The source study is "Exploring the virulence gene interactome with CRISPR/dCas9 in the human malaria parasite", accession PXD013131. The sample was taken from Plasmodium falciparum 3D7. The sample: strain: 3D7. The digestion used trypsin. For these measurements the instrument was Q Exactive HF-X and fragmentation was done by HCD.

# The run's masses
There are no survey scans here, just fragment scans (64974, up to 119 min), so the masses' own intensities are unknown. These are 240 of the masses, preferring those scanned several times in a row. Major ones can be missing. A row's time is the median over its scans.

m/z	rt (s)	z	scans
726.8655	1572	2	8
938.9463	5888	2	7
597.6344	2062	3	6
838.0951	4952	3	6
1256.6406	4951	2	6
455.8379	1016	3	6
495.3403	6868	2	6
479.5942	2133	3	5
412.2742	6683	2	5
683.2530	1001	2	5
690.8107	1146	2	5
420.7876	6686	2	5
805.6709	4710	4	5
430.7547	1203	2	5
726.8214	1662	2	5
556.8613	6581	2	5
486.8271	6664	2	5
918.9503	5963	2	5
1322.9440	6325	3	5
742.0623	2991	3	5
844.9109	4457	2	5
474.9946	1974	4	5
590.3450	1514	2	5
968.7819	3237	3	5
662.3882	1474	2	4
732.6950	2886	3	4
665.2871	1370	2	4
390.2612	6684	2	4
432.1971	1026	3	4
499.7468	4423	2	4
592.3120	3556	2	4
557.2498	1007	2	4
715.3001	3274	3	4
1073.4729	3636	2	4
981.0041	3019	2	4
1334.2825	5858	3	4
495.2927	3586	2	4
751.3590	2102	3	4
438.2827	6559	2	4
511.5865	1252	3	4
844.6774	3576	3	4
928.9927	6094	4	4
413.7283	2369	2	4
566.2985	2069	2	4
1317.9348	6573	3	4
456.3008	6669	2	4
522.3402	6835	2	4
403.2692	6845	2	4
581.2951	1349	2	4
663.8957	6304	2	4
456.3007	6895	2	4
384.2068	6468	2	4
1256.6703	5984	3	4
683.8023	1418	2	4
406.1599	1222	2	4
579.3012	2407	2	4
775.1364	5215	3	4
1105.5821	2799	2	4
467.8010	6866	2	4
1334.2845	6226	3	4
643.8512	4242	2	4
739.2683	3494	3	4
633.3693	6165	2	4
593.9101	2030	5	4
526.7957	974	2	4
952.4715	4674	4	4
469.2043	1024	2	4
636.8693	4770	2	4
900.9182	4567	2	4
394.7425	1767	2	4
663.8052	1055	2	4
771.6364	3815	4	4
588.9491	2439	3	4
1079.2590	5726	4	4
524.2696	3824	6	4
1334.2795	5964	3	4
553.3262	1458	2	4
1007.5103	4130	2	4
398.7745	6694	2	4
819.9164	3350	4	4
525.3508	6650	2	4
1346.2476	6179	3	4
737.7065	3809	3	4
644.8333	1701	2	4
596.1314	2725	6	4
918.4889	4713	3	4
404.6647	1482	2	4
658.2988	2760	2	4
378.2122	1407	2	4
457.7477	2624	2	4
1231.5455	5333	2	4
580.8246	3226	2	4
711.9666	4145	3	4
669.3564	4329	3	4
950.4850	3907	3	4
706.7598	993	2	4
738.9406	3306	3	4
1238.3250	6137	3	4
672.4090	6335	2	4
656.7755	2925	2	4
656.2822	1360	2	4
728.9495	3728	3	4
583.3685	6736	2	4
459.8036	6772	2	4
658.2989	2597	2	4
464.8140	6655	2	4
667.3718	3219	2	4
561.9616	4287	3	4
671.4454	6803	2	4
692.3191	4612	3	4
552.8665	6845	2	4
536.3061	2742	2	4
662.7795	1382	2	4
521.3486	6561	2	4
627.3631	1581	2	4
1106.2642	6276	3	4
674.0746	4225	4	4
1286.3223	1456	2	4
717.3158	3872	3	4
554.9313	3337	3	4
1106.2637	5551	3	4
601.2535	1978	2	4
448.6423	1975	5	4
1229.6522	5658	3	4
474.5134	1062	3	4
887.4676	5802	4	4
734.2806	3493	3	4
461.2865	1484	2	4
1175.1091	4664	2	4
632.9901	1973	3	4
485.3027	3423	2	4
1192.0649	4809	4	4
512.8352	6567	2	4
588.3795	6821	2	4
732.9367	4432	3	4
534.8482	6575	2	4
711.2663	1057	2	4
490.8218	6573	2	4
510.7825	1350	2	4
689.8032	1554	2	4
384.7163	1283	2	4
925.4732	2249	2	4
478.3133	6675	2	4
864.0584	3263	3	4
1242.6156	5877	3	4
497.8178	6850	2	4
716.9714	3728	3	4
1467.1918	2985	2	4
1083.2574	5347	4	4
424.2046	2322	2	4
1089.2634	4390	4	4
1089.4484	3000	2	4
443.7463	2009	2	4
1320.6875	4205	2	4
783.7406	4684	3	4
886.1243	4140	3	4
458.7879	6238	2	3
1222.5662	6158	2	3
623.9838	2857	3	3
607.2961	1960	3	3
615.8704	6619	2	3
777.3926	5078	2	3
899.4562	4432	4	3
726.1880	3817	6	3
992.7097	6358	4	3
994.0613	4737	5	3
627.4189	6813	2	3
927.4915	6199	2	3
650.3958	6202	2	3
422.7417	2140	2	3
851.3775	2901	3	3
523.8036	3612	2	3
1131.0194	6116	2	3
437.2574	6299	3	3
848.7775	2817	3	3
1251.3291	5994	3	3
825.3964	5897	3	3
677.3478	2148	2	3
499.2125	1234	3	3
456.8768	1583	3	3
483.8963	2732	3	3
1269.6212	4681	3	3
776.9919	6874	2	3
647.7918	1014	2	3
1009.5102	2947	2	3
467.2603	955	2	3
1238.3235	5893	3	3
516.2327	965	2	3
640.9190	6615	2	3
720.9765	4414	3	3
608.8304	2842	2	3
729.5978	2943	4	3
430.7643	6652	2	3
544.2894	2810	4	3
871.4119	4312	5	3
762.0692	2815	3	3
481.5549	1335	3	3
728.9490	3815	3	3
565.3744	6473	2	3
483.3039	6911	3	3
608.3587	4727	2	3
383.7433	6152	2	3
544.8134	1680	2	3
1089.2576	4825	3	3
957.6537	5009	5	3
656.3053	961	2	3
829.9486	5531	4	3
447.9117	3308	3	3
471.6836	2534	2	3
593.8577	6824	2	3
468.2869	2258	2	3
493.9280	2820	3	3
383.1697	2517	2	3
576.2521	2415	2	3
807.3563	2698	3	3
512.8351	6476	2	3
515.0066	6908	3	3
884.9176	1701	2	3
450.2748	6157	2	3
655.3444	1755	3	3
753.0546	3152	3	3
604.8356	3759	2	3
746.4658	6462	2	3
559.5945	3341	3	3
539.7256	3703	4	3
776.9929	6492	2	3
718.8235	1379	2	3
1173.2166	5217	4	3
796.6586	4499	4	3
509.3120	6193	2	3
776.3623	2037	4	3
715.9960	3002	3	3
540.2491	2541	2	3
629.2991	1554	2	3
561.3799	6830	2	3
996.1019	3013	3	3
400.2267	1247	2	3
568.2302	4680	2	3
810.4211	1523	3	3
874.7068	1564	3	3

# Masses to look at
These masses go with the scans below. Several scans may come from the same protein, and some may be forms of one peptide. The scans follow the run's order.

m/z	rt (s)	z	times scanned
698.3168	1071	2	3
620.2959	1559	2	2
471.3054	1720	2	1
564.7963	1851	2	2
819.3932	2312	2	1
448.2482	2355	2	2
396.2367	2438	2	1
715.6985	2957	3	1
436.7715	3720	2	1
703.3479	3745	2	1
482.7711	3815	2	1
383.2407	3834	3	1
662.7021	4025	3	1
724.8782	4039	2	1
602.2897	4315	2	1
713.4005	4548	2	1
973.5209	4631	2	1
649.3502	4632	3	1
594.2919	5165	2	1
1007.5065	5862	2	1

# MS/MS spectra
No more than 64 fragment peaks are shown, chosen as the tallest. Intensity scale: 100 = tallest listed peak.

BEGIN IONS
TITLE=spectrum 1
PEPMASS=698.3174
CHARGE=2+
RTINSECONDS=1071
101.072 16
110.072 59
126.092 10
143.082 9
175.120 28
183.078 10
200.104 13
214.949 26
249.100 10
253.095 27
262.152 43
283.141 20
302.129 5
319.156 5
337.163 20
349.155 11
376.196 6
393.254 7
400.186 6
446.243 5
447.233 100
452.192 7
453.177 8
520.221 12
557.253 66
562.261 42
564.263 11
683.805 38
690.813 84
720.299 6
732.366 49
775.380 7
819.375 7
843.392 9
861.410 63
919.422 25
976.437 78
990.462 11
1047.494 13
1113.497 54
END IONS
Peptide: YGQQGSGSGQSPSR
Match confidence: 80%
Other candidates: other (confidence 20%)
Source protein: Hornerin (HRNR, Q86YZ3, Homo sapiens), a common contaminant, if the peptide is right
Matched peaks:
  101.072 immonium Q
  175.120 y1
  262.152 y2
  349.155 b3
  446.243 y4
  775.380 y8
  919.422 y10
  1047.494 y11

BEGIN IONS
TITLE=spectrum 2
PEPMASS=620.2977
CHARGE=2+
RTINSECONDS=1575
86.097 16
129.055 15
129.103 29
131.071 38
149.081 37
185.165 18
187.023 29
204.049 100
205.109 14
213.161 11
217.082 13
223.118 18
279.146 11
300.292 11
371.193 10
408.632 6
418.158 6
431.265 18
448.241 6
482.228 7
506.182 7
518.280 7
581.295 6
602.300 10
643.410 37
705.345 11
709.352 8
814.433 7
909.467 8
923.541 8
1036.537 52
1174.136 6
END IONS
Peptide: SENSIQVSM(+15.99)TK
Match confidence: 90%
Source protein: Endonuclease ALBA3 (ALBA3, Q8IJX8)
Matched peaks:
  86.097 immonium L/I
  129.103 y1-H2O
  217.082 b2
  418.158 b4
  482.228 y4
  581.295 y5
  709.352 y6
  909.467 y8

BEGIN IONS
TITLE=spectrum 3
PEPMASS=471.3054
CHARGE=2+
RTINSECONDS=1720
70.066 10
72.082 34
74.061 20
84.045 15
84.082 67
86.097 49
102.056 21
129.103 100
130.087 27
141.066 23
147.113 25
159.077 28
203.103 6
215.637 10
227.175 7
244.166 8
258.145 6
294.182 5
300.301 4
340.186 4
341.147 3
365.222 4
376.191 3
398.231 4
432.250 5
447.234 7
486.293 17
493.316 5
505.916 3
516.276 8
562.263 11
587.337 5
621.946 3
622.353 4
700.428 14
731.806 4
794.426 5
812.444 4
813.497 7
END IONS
Peptide: KIITPLEK
Match confidence: 99%
Source protein: H/ACA ribonucleoprotein complex subunit 4, putative (PF3D7_1417500, Q8ILS0)
Matched peaks:
  70.066 immonium P
  74.061 immonium T
  84.045 immonium E-H2O
  84.082 immonium K-NH3
  86.097 immonium L/I
  102.056 immonium E
  129.103 y1-H2O
  130.087 y1-NH3
  147.113 y1
  258.145 y2-H2O
  340.186 internal PLE
  486.293 y4
  587.337 y5
  700.428 y6
  813.497 y7

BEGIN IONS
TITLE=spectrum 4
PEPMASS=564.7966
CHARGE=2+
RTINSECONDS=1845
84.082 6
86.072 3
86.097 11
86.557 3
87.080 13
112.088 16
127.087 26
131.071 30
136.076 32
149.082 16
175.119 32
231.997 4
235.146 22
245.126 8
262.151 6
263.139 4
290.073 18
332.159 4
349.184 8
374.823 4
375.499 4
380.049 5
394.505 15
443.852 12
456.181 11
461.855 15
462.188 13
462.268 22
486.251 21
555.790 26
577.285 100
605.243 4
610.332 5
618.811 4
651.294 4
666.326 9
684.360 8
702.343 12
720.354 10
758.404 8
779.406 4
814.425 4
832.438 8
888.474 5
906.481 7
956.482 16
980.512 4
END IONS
Peptide: MKKYDISSR via the M+1 peak
Match confidence: 98%
Source protein: Uncharacterized protein (PF3D7_0903300, C0H517)
Matched peaks:
  84.082 immonium K-NH3
  86.097 immonium L/I
  112.088 immonium R-NH3
  136.076 immonium Y
  175.119 y1
  245.126 y2-NH3
  262.151 y2
  332.159 y3-NH3
  349.184 y3
  462.268 y4
  555.790 prec-NH3++
  666.326 b5
  779.406 b6

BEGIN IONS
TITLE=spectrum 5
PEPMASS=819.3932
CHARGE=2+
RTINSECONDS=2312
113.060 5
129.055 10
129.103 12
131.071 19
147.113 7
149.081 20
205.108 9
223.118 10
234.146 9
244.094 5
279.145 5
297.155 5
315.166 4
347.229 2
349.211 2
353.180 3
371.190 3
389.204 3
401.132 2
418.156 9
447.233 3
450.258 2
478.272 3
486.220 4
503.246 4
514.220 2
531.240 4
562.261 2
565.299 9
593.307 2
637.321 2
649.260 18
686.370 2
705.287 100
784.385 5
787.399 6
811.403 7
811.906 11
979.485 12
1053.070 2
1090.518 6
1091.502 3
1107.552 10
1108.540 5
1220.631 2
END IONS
Peptide: SSENIQSNNVSMISK
Match confidence: 99%
Source protein: Nucleoside transporter 4 (PF3D7_0103200, Q8I2A8)
Matched peaks:
  129.103 y1-H2O
  147.113 y1
  234.146 y2
  347.229 y3
  401.132 b4-NH3
  418.156 b4
  478.272 y4
  503.246 a5
  514.220 b5-NH3
  531.240 b5
  565.299 y5
  979.485 y9
  1090.518 y10-NH3
  1107.552 y10
  1220.631 y11

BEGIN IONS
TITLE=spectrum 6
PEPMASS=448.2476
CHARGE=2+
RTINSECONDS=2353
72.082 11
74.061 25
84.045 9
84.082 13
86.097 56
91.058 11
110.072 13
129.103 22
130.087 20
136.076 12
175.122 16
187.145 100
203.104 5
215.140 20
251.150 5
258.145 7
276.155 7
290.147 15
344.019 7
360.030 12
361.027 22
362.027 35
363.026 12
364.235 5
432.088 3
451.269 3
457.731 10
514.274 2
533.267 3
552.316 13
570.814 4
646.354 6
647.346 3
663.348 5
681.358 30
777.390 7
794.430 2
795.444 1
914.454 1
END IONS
Peptide: TLETYIR
Match confidence: 99%
Source protein: Replication factor C subunit 5, putative (PF3D7_1111100, Q8IIQ1)
Matched peaks:
  74.061 a1
  84.045 immonium E-H2O
  86.097 immonium L/I
  136.076 immonium Y
  175.122 y1
  187.145 a2
  215.140 b2
  451.269 y3
  552.316 y4
  663.348 y5-H2O
  681.358 y5

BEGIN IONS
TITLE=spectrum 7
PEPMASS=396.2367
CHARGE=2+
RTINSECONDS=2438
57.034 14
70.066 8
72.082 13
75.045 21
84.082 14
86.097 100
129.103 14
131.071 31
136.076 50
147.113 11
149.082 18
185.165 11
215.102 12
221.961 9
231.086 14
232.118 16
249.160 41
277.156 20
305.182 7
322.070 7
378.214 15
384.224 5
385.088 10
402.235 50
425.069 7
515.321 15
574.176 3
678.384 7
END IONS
Peptide: LYIPGTK
Match confidence: 99%
Source protein: Cytochrome c, putative (PF3D7_1404100, Q8IM53)
Matched peaks:
  70.066 immonium P
  84.082 immonium K-NH3
  86.097 immonium L/I
  129.103 y1-H2O
  136.076 immonium Y
  147.113 y1
  249.160 a2
  277.156 b2
  305.182 y3
  384.224 y4-H2O
  402.235 y4
  515.321 y5
  678.384 y6

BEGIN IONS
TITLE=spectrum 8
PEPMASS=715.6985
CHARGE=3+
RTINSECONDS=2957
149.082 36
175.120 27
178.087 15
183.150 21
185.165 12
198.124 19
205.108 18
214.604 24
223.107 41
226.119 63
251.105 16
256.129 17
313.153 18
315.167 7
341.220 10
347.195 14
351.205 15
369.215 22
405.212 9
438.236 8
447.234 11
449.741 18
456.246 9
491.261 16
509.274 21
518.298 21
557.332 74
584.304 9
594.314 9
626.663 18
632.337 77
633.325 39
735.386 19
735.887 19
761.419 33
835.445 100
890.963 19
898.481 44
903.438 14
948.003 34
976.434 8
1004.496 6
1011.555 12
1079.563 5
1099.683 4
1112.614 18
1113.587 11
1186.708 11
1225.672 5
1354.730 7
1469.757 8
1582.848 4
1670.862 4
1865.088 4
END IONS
Peptide: YSPQSIDELTIHKDITER
Match confidence: 99%
Source protein: Replication factor C subunit 5, putative (PF3D7_1111100, Q8IIQ1)
Matched peaks:
  175.120 y1
  198.124 internal PQ-CO
  223.107 a2
  226.119 internal PQ
  251.105 b2
  313.153 internal SPQ
  405.212 y3
  449.741 y7++
  518.298 y4
  632.337 y16+++
  633.325 y5
  735.386 y12++
  735.887 y12++ isotope
  761.419 y6
  835.445 y14++
  890.963 y15-NH3++
  898.481 y7
  948.003 y16++
  1011.555 y8
  1112.614 y9
  1354.730 y11
  1469.757 y12
  1582.848 y13

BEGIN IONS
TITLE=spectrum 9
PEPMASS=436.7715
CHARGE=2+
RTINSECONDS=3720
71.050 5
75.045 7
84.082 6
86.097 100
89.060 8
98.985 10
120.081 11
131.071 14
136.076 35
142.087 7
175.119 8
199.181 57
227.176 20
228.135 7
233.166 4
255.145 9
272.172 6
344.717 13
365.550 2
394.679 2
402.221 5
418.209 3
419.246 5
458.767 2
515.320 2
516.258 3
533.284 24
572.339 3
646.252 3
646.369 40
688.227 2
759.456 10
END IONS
Peptide: LLINFPR
Match confidence: 99%
Source protein: H/ACA ribonucleoprotein complex subunit 4, putative (PF3D7_1417500, Q8ILS0)
Matched peaks:
  86.097 immonium L/I
  120.081 immonium F
  175.119 y1
  199.181 a2
  227.176 b2
  228.135 internal IN
  255.145 y2-NH3
  272.172 y2
  402.221 y3-NH3
  419.246 y3
  516.258 y4-NH3
  533.284 y4
  646.369 y5
  759.456 y6

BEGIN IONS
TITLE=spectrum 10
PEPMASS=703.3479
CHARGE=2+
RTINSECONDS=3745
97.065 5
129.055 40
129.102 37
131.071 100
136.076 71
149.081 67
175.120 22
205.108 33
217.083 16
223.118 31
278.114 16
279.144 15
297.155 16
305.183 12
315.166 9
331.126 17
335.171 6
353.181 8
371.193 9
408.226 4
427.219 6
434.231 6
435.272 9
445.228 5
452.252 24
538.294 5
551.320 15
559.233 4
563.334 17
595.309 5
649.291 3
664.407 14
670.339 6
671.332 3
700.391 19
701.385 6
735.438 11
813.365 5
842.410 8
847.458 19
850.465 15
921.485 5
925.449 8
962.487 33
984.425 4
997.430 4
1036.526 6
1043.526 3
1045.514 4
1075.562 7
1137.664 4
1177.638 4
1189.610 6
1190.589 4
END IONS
Peptide: TDNLDFHQFLR
Match confidence: 99%
Source protein: Plasmodium RESA N-terminal domain-containing protein (PF3D7_0801000, Q8IAK9)
Matched peaks:
  175.120 y1
  217.083 b2
  331.126 b3
  435.272 y3
  538.294 y8++
  559.233 b5
  563.334 y4
  595.309 y9++
  700.391 y5
  847.458 y6
  962.487 y7
  1075.562 y8
  1189.610 y9

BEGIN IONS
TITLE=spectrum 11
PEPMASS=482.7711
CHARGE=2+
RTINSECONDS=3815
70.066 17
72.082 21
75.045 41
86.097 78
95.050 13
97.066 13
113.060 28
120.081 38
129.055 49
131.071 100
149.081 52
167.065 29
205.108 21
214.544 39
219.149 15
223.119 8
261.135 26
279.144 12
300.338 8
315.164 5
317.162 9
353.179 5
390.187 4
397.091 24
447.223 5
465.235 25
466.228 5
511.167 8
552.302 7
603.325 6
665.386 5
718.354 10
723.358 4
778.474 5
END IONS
Peptide: ADLIEYLK
Match confidence: 70%
Other candidates: other (confidence 30%)
Source protein: Cytochrome c, putative (PF3D7_1404100, Q8IM53), if the peptide is right
Matched peaks:
  86.097 immonium L/I
  552.302 y4
  665.386 y5
  778.474 y6

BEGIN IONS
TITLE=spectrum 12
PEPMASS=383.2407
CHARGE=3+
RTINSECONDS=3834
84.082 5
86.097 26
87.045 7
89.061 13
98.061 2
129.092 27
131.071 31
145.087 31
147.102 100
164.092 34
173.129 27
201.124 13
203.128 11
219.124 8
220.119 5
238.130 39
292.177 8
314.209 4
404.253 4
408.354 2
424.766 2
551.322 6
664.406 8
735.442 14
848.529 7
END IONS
Peptide: VSLLALFKEK
Match confidence: 99%
Source protein: 40S ribosomal protein S23, putative (PF3D7_0306900, O97248)
Matched peaks:
  84.082 immonium K-NH3
  86.097 immonium L/I
  404.253 y3
  424.766 y7++
  551.322 y4
  664.406 y5
  735.442 y6
  848.529 y7

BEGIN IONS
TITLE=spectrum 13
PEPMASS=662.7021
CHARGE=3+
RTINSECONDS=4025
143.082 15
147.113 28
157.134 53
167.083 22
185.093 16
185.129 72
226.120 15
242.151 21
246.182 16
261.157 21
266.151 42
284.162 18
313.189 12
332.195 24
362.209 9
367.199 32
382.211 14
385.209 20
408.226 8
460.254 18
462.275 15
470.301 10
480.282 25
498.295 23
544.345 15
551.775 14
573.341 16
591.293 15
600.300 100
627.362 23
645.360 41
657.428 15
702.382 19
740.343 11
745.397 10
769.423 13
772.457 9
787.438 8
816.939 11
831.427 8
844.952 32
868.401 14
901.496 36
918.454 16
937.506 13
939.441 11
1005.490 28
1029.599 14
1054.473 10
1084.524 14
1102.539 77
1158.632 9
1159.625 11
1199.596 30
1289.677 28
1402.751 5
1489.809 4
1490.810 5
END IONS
Peptide: IAIGAASIMEKEDIGQIVK
Match confidence: 99%
Source protein: Endonuclease ALBA3 (ALBA3, Q8IJX8)
Matched peaks:
  147.113 y1
  157.134 a2
  185.129 b2
  242.151 internal AIG
  246.182 y2
  313.189 internal AIGA
  470.301 y4-NH3
  544.345 y5
  657.428 y6
  745.397 y13++
  772.457 y7
  844.952 y16++
  901.496 y8
  1029.599 y9
  1158.632 y10
  1159.625 y10 isotope
  1289.677 y11
  1402.751 y12
  1489.809 y13
  1490.810 y13 isotope

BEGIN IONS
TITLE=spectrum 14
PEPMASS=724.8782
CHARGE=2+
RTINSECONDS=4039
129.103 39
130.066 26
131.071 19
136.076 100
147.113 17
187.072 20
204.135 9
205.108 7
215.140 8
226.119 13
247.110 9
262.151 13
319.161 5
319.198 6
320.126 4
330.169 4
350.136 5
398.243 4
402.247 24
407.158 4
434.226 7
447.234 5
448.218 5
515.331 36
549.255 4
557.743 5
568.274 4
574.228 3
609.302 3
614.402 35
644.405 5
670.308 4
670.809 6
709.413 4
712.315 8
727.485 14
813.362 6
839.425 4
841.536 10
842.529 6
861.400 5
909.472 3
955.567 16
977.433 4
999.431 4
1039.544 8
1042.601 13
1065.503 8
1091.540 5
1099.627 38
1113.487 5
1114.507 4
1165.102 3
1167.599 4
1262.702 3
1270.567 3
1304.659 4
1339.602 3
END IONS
Peptide: DAYGSNNLVLGGLR
Match confidence: 99%
Source protein: Nucleus export protein BRR6, putative (PF3D7_1223200, Q8I5I4)
Matched peaks:
  136.076 immonium Y
  187.072 b2
  350.136 b3
  402.247 y4
  407.158 b4
  515.331 y5
  614.402 y6
  727.485 y7
  841.536 y8
  955.567 y9
  1042.601 y10
  1099.627 y11
  1262.702 y12

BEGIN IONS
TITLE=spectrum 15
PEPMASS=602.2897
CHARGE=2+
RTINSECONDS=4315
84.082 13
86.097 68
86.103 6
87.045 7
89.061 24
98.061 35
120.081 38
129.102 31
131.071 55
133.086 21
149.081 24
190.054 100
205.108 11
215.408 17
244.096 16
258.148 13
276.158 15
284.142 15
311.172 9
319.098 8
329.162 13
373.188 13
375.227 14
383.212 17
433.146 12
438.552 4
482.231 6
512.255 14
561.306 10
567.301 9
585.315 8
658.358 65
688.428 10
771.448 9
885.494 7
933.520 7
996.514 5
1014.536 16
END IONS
Peptide: (+42.01)-M(+15.99)ENIPWVEK
Match confidence: 99%
Source protein: Replication factor C subunit 2, putative (PF3D7_0218000, O96260)
Matched peaks:
  84.082 immonium K-NH3
  86.097 immonium L/I
  129.102 y1-H2O
  190.054 b1
  244.096 internal EN
  258.148 y2-H2O
  276.158 y2
  284.142 internal PW
  319.098 b2
  375.227 y3
  383.212 internal PWV
  433.146 b3
  482.231 b4-CH4SO
  512.255 internal PWVE
  561.306 y4
  658.358 y5
  771.448 y6
  885.494 y7
  996.514 y8-H2O
  1014.536 y8

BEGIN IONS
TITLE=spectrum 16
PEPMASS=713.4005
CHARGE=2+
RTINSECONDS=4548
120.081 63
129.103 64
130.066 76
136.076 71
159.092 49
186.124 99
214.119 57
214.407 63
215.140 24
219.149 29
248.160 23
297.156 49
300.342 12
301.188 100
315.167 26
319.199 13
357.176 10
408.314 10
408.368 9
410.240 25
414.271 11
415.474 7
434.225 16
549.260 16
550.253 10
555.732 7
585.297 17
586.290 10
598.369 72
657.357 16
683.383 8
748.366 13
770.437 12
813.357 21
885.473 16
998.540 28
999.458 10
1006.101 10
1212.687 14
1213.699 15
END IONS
Peptide: NVTIIDIGDALPGK
Match confidence: 99%
Source protein: Uncharacterized protein (PF3D7_0903300, C0H517)
Matched peaks:
  129.103 y1-H2O
  186.124 a2
  214.119 b2
  297.156 b3-H2O
  301.188 y3
  315.167 b3
  357.176 internal IGDA
  410.240 b4-H2O
  414.271 y4
  657.357 y7
  770.437 y8
  885.473 y9
  1212.687 y12
  1213.699 y12 isotope

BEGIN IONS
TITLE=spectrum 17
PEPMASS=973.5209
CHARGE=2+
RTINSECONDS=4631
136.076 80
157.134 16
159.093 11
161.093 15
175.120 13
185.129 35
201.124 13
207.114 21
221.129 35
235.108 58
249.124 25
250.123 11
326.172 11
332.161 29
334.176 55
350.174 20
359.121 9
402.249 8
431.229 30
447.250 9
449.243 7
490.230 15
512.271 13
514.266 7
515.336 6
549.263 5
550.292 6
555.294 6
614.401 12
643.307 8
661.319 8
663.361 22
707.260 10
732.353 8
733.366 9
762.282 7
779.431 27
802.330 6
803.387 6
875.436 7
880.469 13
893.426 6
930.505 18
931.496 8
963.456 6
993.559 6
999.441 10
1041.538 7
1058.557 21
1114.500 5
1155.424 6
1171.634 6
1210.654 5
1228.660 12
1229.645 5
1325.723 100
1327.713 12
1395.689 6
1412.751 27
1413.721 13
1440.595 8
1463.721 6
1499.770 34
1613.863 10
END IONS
Peptide: SFVLSSPGIQSNDVLNIR
Match confidence: 99%
Source protein: Uncharacterized protein (PF3D7_0706500, C0H4L6)
Matched peaks:
  175.120 y1
  201.124 internal LS
  207.114 a2
  235.108 b2
  334.176 b3
  402.249 y3
  515.336 y4
  614.401 y5
  663.361 y12++
  930.505 y8
  1041.538 y9-NH3
  1058.557 y9
  1171.634 y10
  1210.654 y11-H2O
  1228.660 y11
  1325.723 y12
  1412.751 y13
  1413.721 b14-H2O
  1499.770 y14

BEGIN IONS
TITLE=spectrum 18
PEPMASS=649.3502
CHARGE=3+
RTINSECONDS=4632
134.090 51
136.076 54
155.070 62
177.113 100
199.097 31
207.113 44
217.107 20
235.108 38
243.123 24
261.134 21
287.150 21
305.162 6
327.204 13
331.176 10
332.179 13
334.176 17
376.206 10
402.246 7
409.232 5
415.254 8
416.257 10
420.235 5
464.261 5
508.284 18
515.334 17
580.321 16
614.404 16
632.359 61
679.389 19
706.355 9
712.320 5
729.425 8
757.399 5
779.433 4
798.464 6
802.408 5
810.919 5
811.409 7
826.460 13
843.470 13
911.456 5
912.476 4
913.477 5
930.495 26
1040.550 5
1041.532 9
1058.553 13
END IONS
The same neutral mass as scan 17, in a different charge state and at about the same time. The peaks in common include that scan's b2, b3, y3, y4, y5, y8 and y9.
Peptide: SFVLSSPGIQSNDVLNIR
Match confidence: 99%
Source protein: Uncharacterized protein (PF3D7_0706500, C0H4L6)
Matched peaks:
  207.113 a2
  235.108 b2
  327.204 internal VLN
  334.176 b3
  402.246 y3
  515.334 y4
  614.404 y5
  729.425 y6
  757.399 b8-H2O
  843.470 y7
  913.477 y8-NH3
  930.495 y8
  1040.550 y9-H2O
  1041.532 y9-NH3
  1058.553 y9

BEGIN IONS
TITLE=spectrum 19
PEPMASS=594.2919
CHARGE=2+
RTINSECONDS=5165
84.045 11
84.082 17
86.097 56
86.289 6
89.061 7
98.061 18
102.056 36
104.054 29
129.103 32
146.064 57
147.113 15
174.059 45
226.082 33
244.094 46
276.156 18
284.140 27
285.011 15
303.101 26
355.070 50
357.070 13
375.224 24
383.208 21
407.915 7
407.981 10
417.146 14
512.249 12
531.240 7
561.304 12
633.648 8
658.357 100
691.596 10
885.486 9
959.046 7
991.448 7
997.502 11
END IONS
Against scan 15, the neutral mass is about 16.00 Da lighter. The peaks in common include that scan's y2, y3, y4, y5 and y7. Shifted by that mass: scan 15's b1 to 174.059, b2 to 303.101, b3 to 417.146.
Peptide: (+42.01)-MENIPWVEK
Match confidence: 99%
Source protein: Replication factor C subunit 2, putative (PF3D7_0218000, O96260)
Matched peaks:
  84.045 immonium E-H2O
  84.082 immonium K-NH3
  86.097 immonium L/I
  102.056 immonium E
  104.054 immonium M
  129.103 y1-H2O
  146.064 a1
  147.113 y1
  174.059 b1
  226.082 internal EN-H2O
  244.094 internal EN
  276.156 y2
  284.140 internal PW
  303.101 b2
  375.224 y3
  383.208 internal PWV
  417.146 b3
  512.249 internal PWVE
  561.304 y4
  658.357 y5
  885.486 y7
  997.502 y8-NH3

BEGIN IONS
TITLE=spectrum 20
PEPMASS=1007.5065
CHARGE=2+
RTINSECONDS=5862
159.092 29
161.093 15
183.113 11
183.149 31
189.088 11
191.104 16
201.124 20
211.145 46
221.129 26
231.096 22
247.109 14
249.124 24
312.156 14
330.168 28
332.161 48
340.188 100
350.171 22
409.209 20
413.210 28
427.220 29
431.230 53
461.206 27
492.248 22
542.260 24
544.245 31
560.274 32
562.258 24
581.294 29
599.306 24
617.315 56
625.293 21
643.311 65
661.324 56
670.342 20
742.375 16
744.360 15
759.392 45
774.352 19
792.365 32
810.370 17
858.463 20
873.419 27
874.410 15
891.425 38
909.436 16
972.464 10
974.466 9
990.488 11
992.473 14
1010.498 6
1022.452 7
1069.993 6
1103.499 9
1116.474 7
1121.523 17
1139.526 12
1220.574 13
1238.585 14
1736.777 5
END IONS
Peptide: unidentified

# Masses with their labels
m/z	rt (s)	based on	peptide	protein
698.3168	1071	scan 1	YGQQGSGSGQSPSR (uncertain)	HRNR of Homo sapiens, a contaminant, if the peptide is right
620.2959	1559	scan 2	SENSIQVSM(+15.99)TK	ALBA3
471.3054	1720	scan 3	KIITPLEK	H/ACA ribonucleoprotein complex subunit 4, putative (Q8ILS0)
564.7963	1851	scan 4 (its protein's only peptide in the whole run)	MKKYDISSR via the M+1 peak	Uncharacterized protein (C0H517) (rests on one peptide)
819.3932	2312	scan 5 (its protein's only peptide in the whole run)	SSENIQSNNVSMISK	Nucleoside transporter 4 (Q8I2A8) (rests on one peptide)
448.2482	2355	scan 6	TLETYIR	Replication factor C subunit 5, putative (Q8IIQ1)
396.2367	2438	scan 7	LYIPGTK	Cytochrome c, putative (Q8IM53)
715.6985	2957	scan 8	YSPQSIDELTIHKDITER	Replication factor C subunit 5, putative (Q8IIQ1)
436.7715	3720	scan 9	LLINFPR	H/ACA ribonucleoprotein complex subunit 4, putative (Q8ILS0)
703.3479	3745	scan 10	TDNLDFHQFLR	Plasmodium RESA N-terminal domain-containing protein (Q8IAK9)
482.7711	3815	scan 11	ADLIEYLK (uncertain)	Cytochrome c, putative (Q8IM53), if the peptide is right
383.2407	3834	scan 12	VSLLALFKEK	40S ribosomal protein S23, putative (O97248)
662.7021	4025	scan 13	IAIGAASIMEKEDIGQIVK	ALBA3
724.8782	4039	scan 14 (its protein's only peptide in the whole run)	DAYGSNNLVLGGLR	Nucleus export protein BRR6, putative (Q8I5I4) (rests on one peptide)
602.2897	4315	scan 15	(+42.01)-M(+15.99)ENIPWVEK	Replication factor C subunit 2, putative (O96260)
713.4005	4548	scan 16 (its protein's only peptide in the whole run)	NVTIIDIGDALPGK	Uncharacterized protein (C0H517) (rests on one peptide)
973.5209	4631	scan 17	SFVLSSPGIQSNDVLNIR	Uncharacterized protein (C0H4L6)
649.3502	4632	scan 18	SFVLSSPGIQSNDVLNIR	Uncharacterized protein (C0H4L6)
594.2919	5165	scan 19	(+42.01)-MENIPWVEK	Replication factor C subunit 2, putative (O96260)
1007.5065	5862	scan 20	unknown	-

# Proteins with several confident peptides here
- Scans 2 and 13: 2 peptides of Endonuclease ALBA3 (ALBA3, Q8IJX8). These scans cover residues 12-22 and 58-76 of its 107 residues.
- Scans 3 and 9: 2 peptides of H/ACA ribonucleoprotein complex subunit 4, putative (PF3D7_1417500, Q8ILS0). These scans cover residues 256-270 of its 466 residues.
- Scans 4 and 16: 2 peptides of Uncharacterized protein (PF3D7_0903300, C0H517). These scans cover residues 635-643 and 2648-2661 of its 3203 residues.
- Scans 6 and 8: 2 peptides of Replication factor C subunit 5, putative (PF3D7_1111100, Q8IIQ1). These scans cover residues 6-23 and 148-154 of its 349 residues.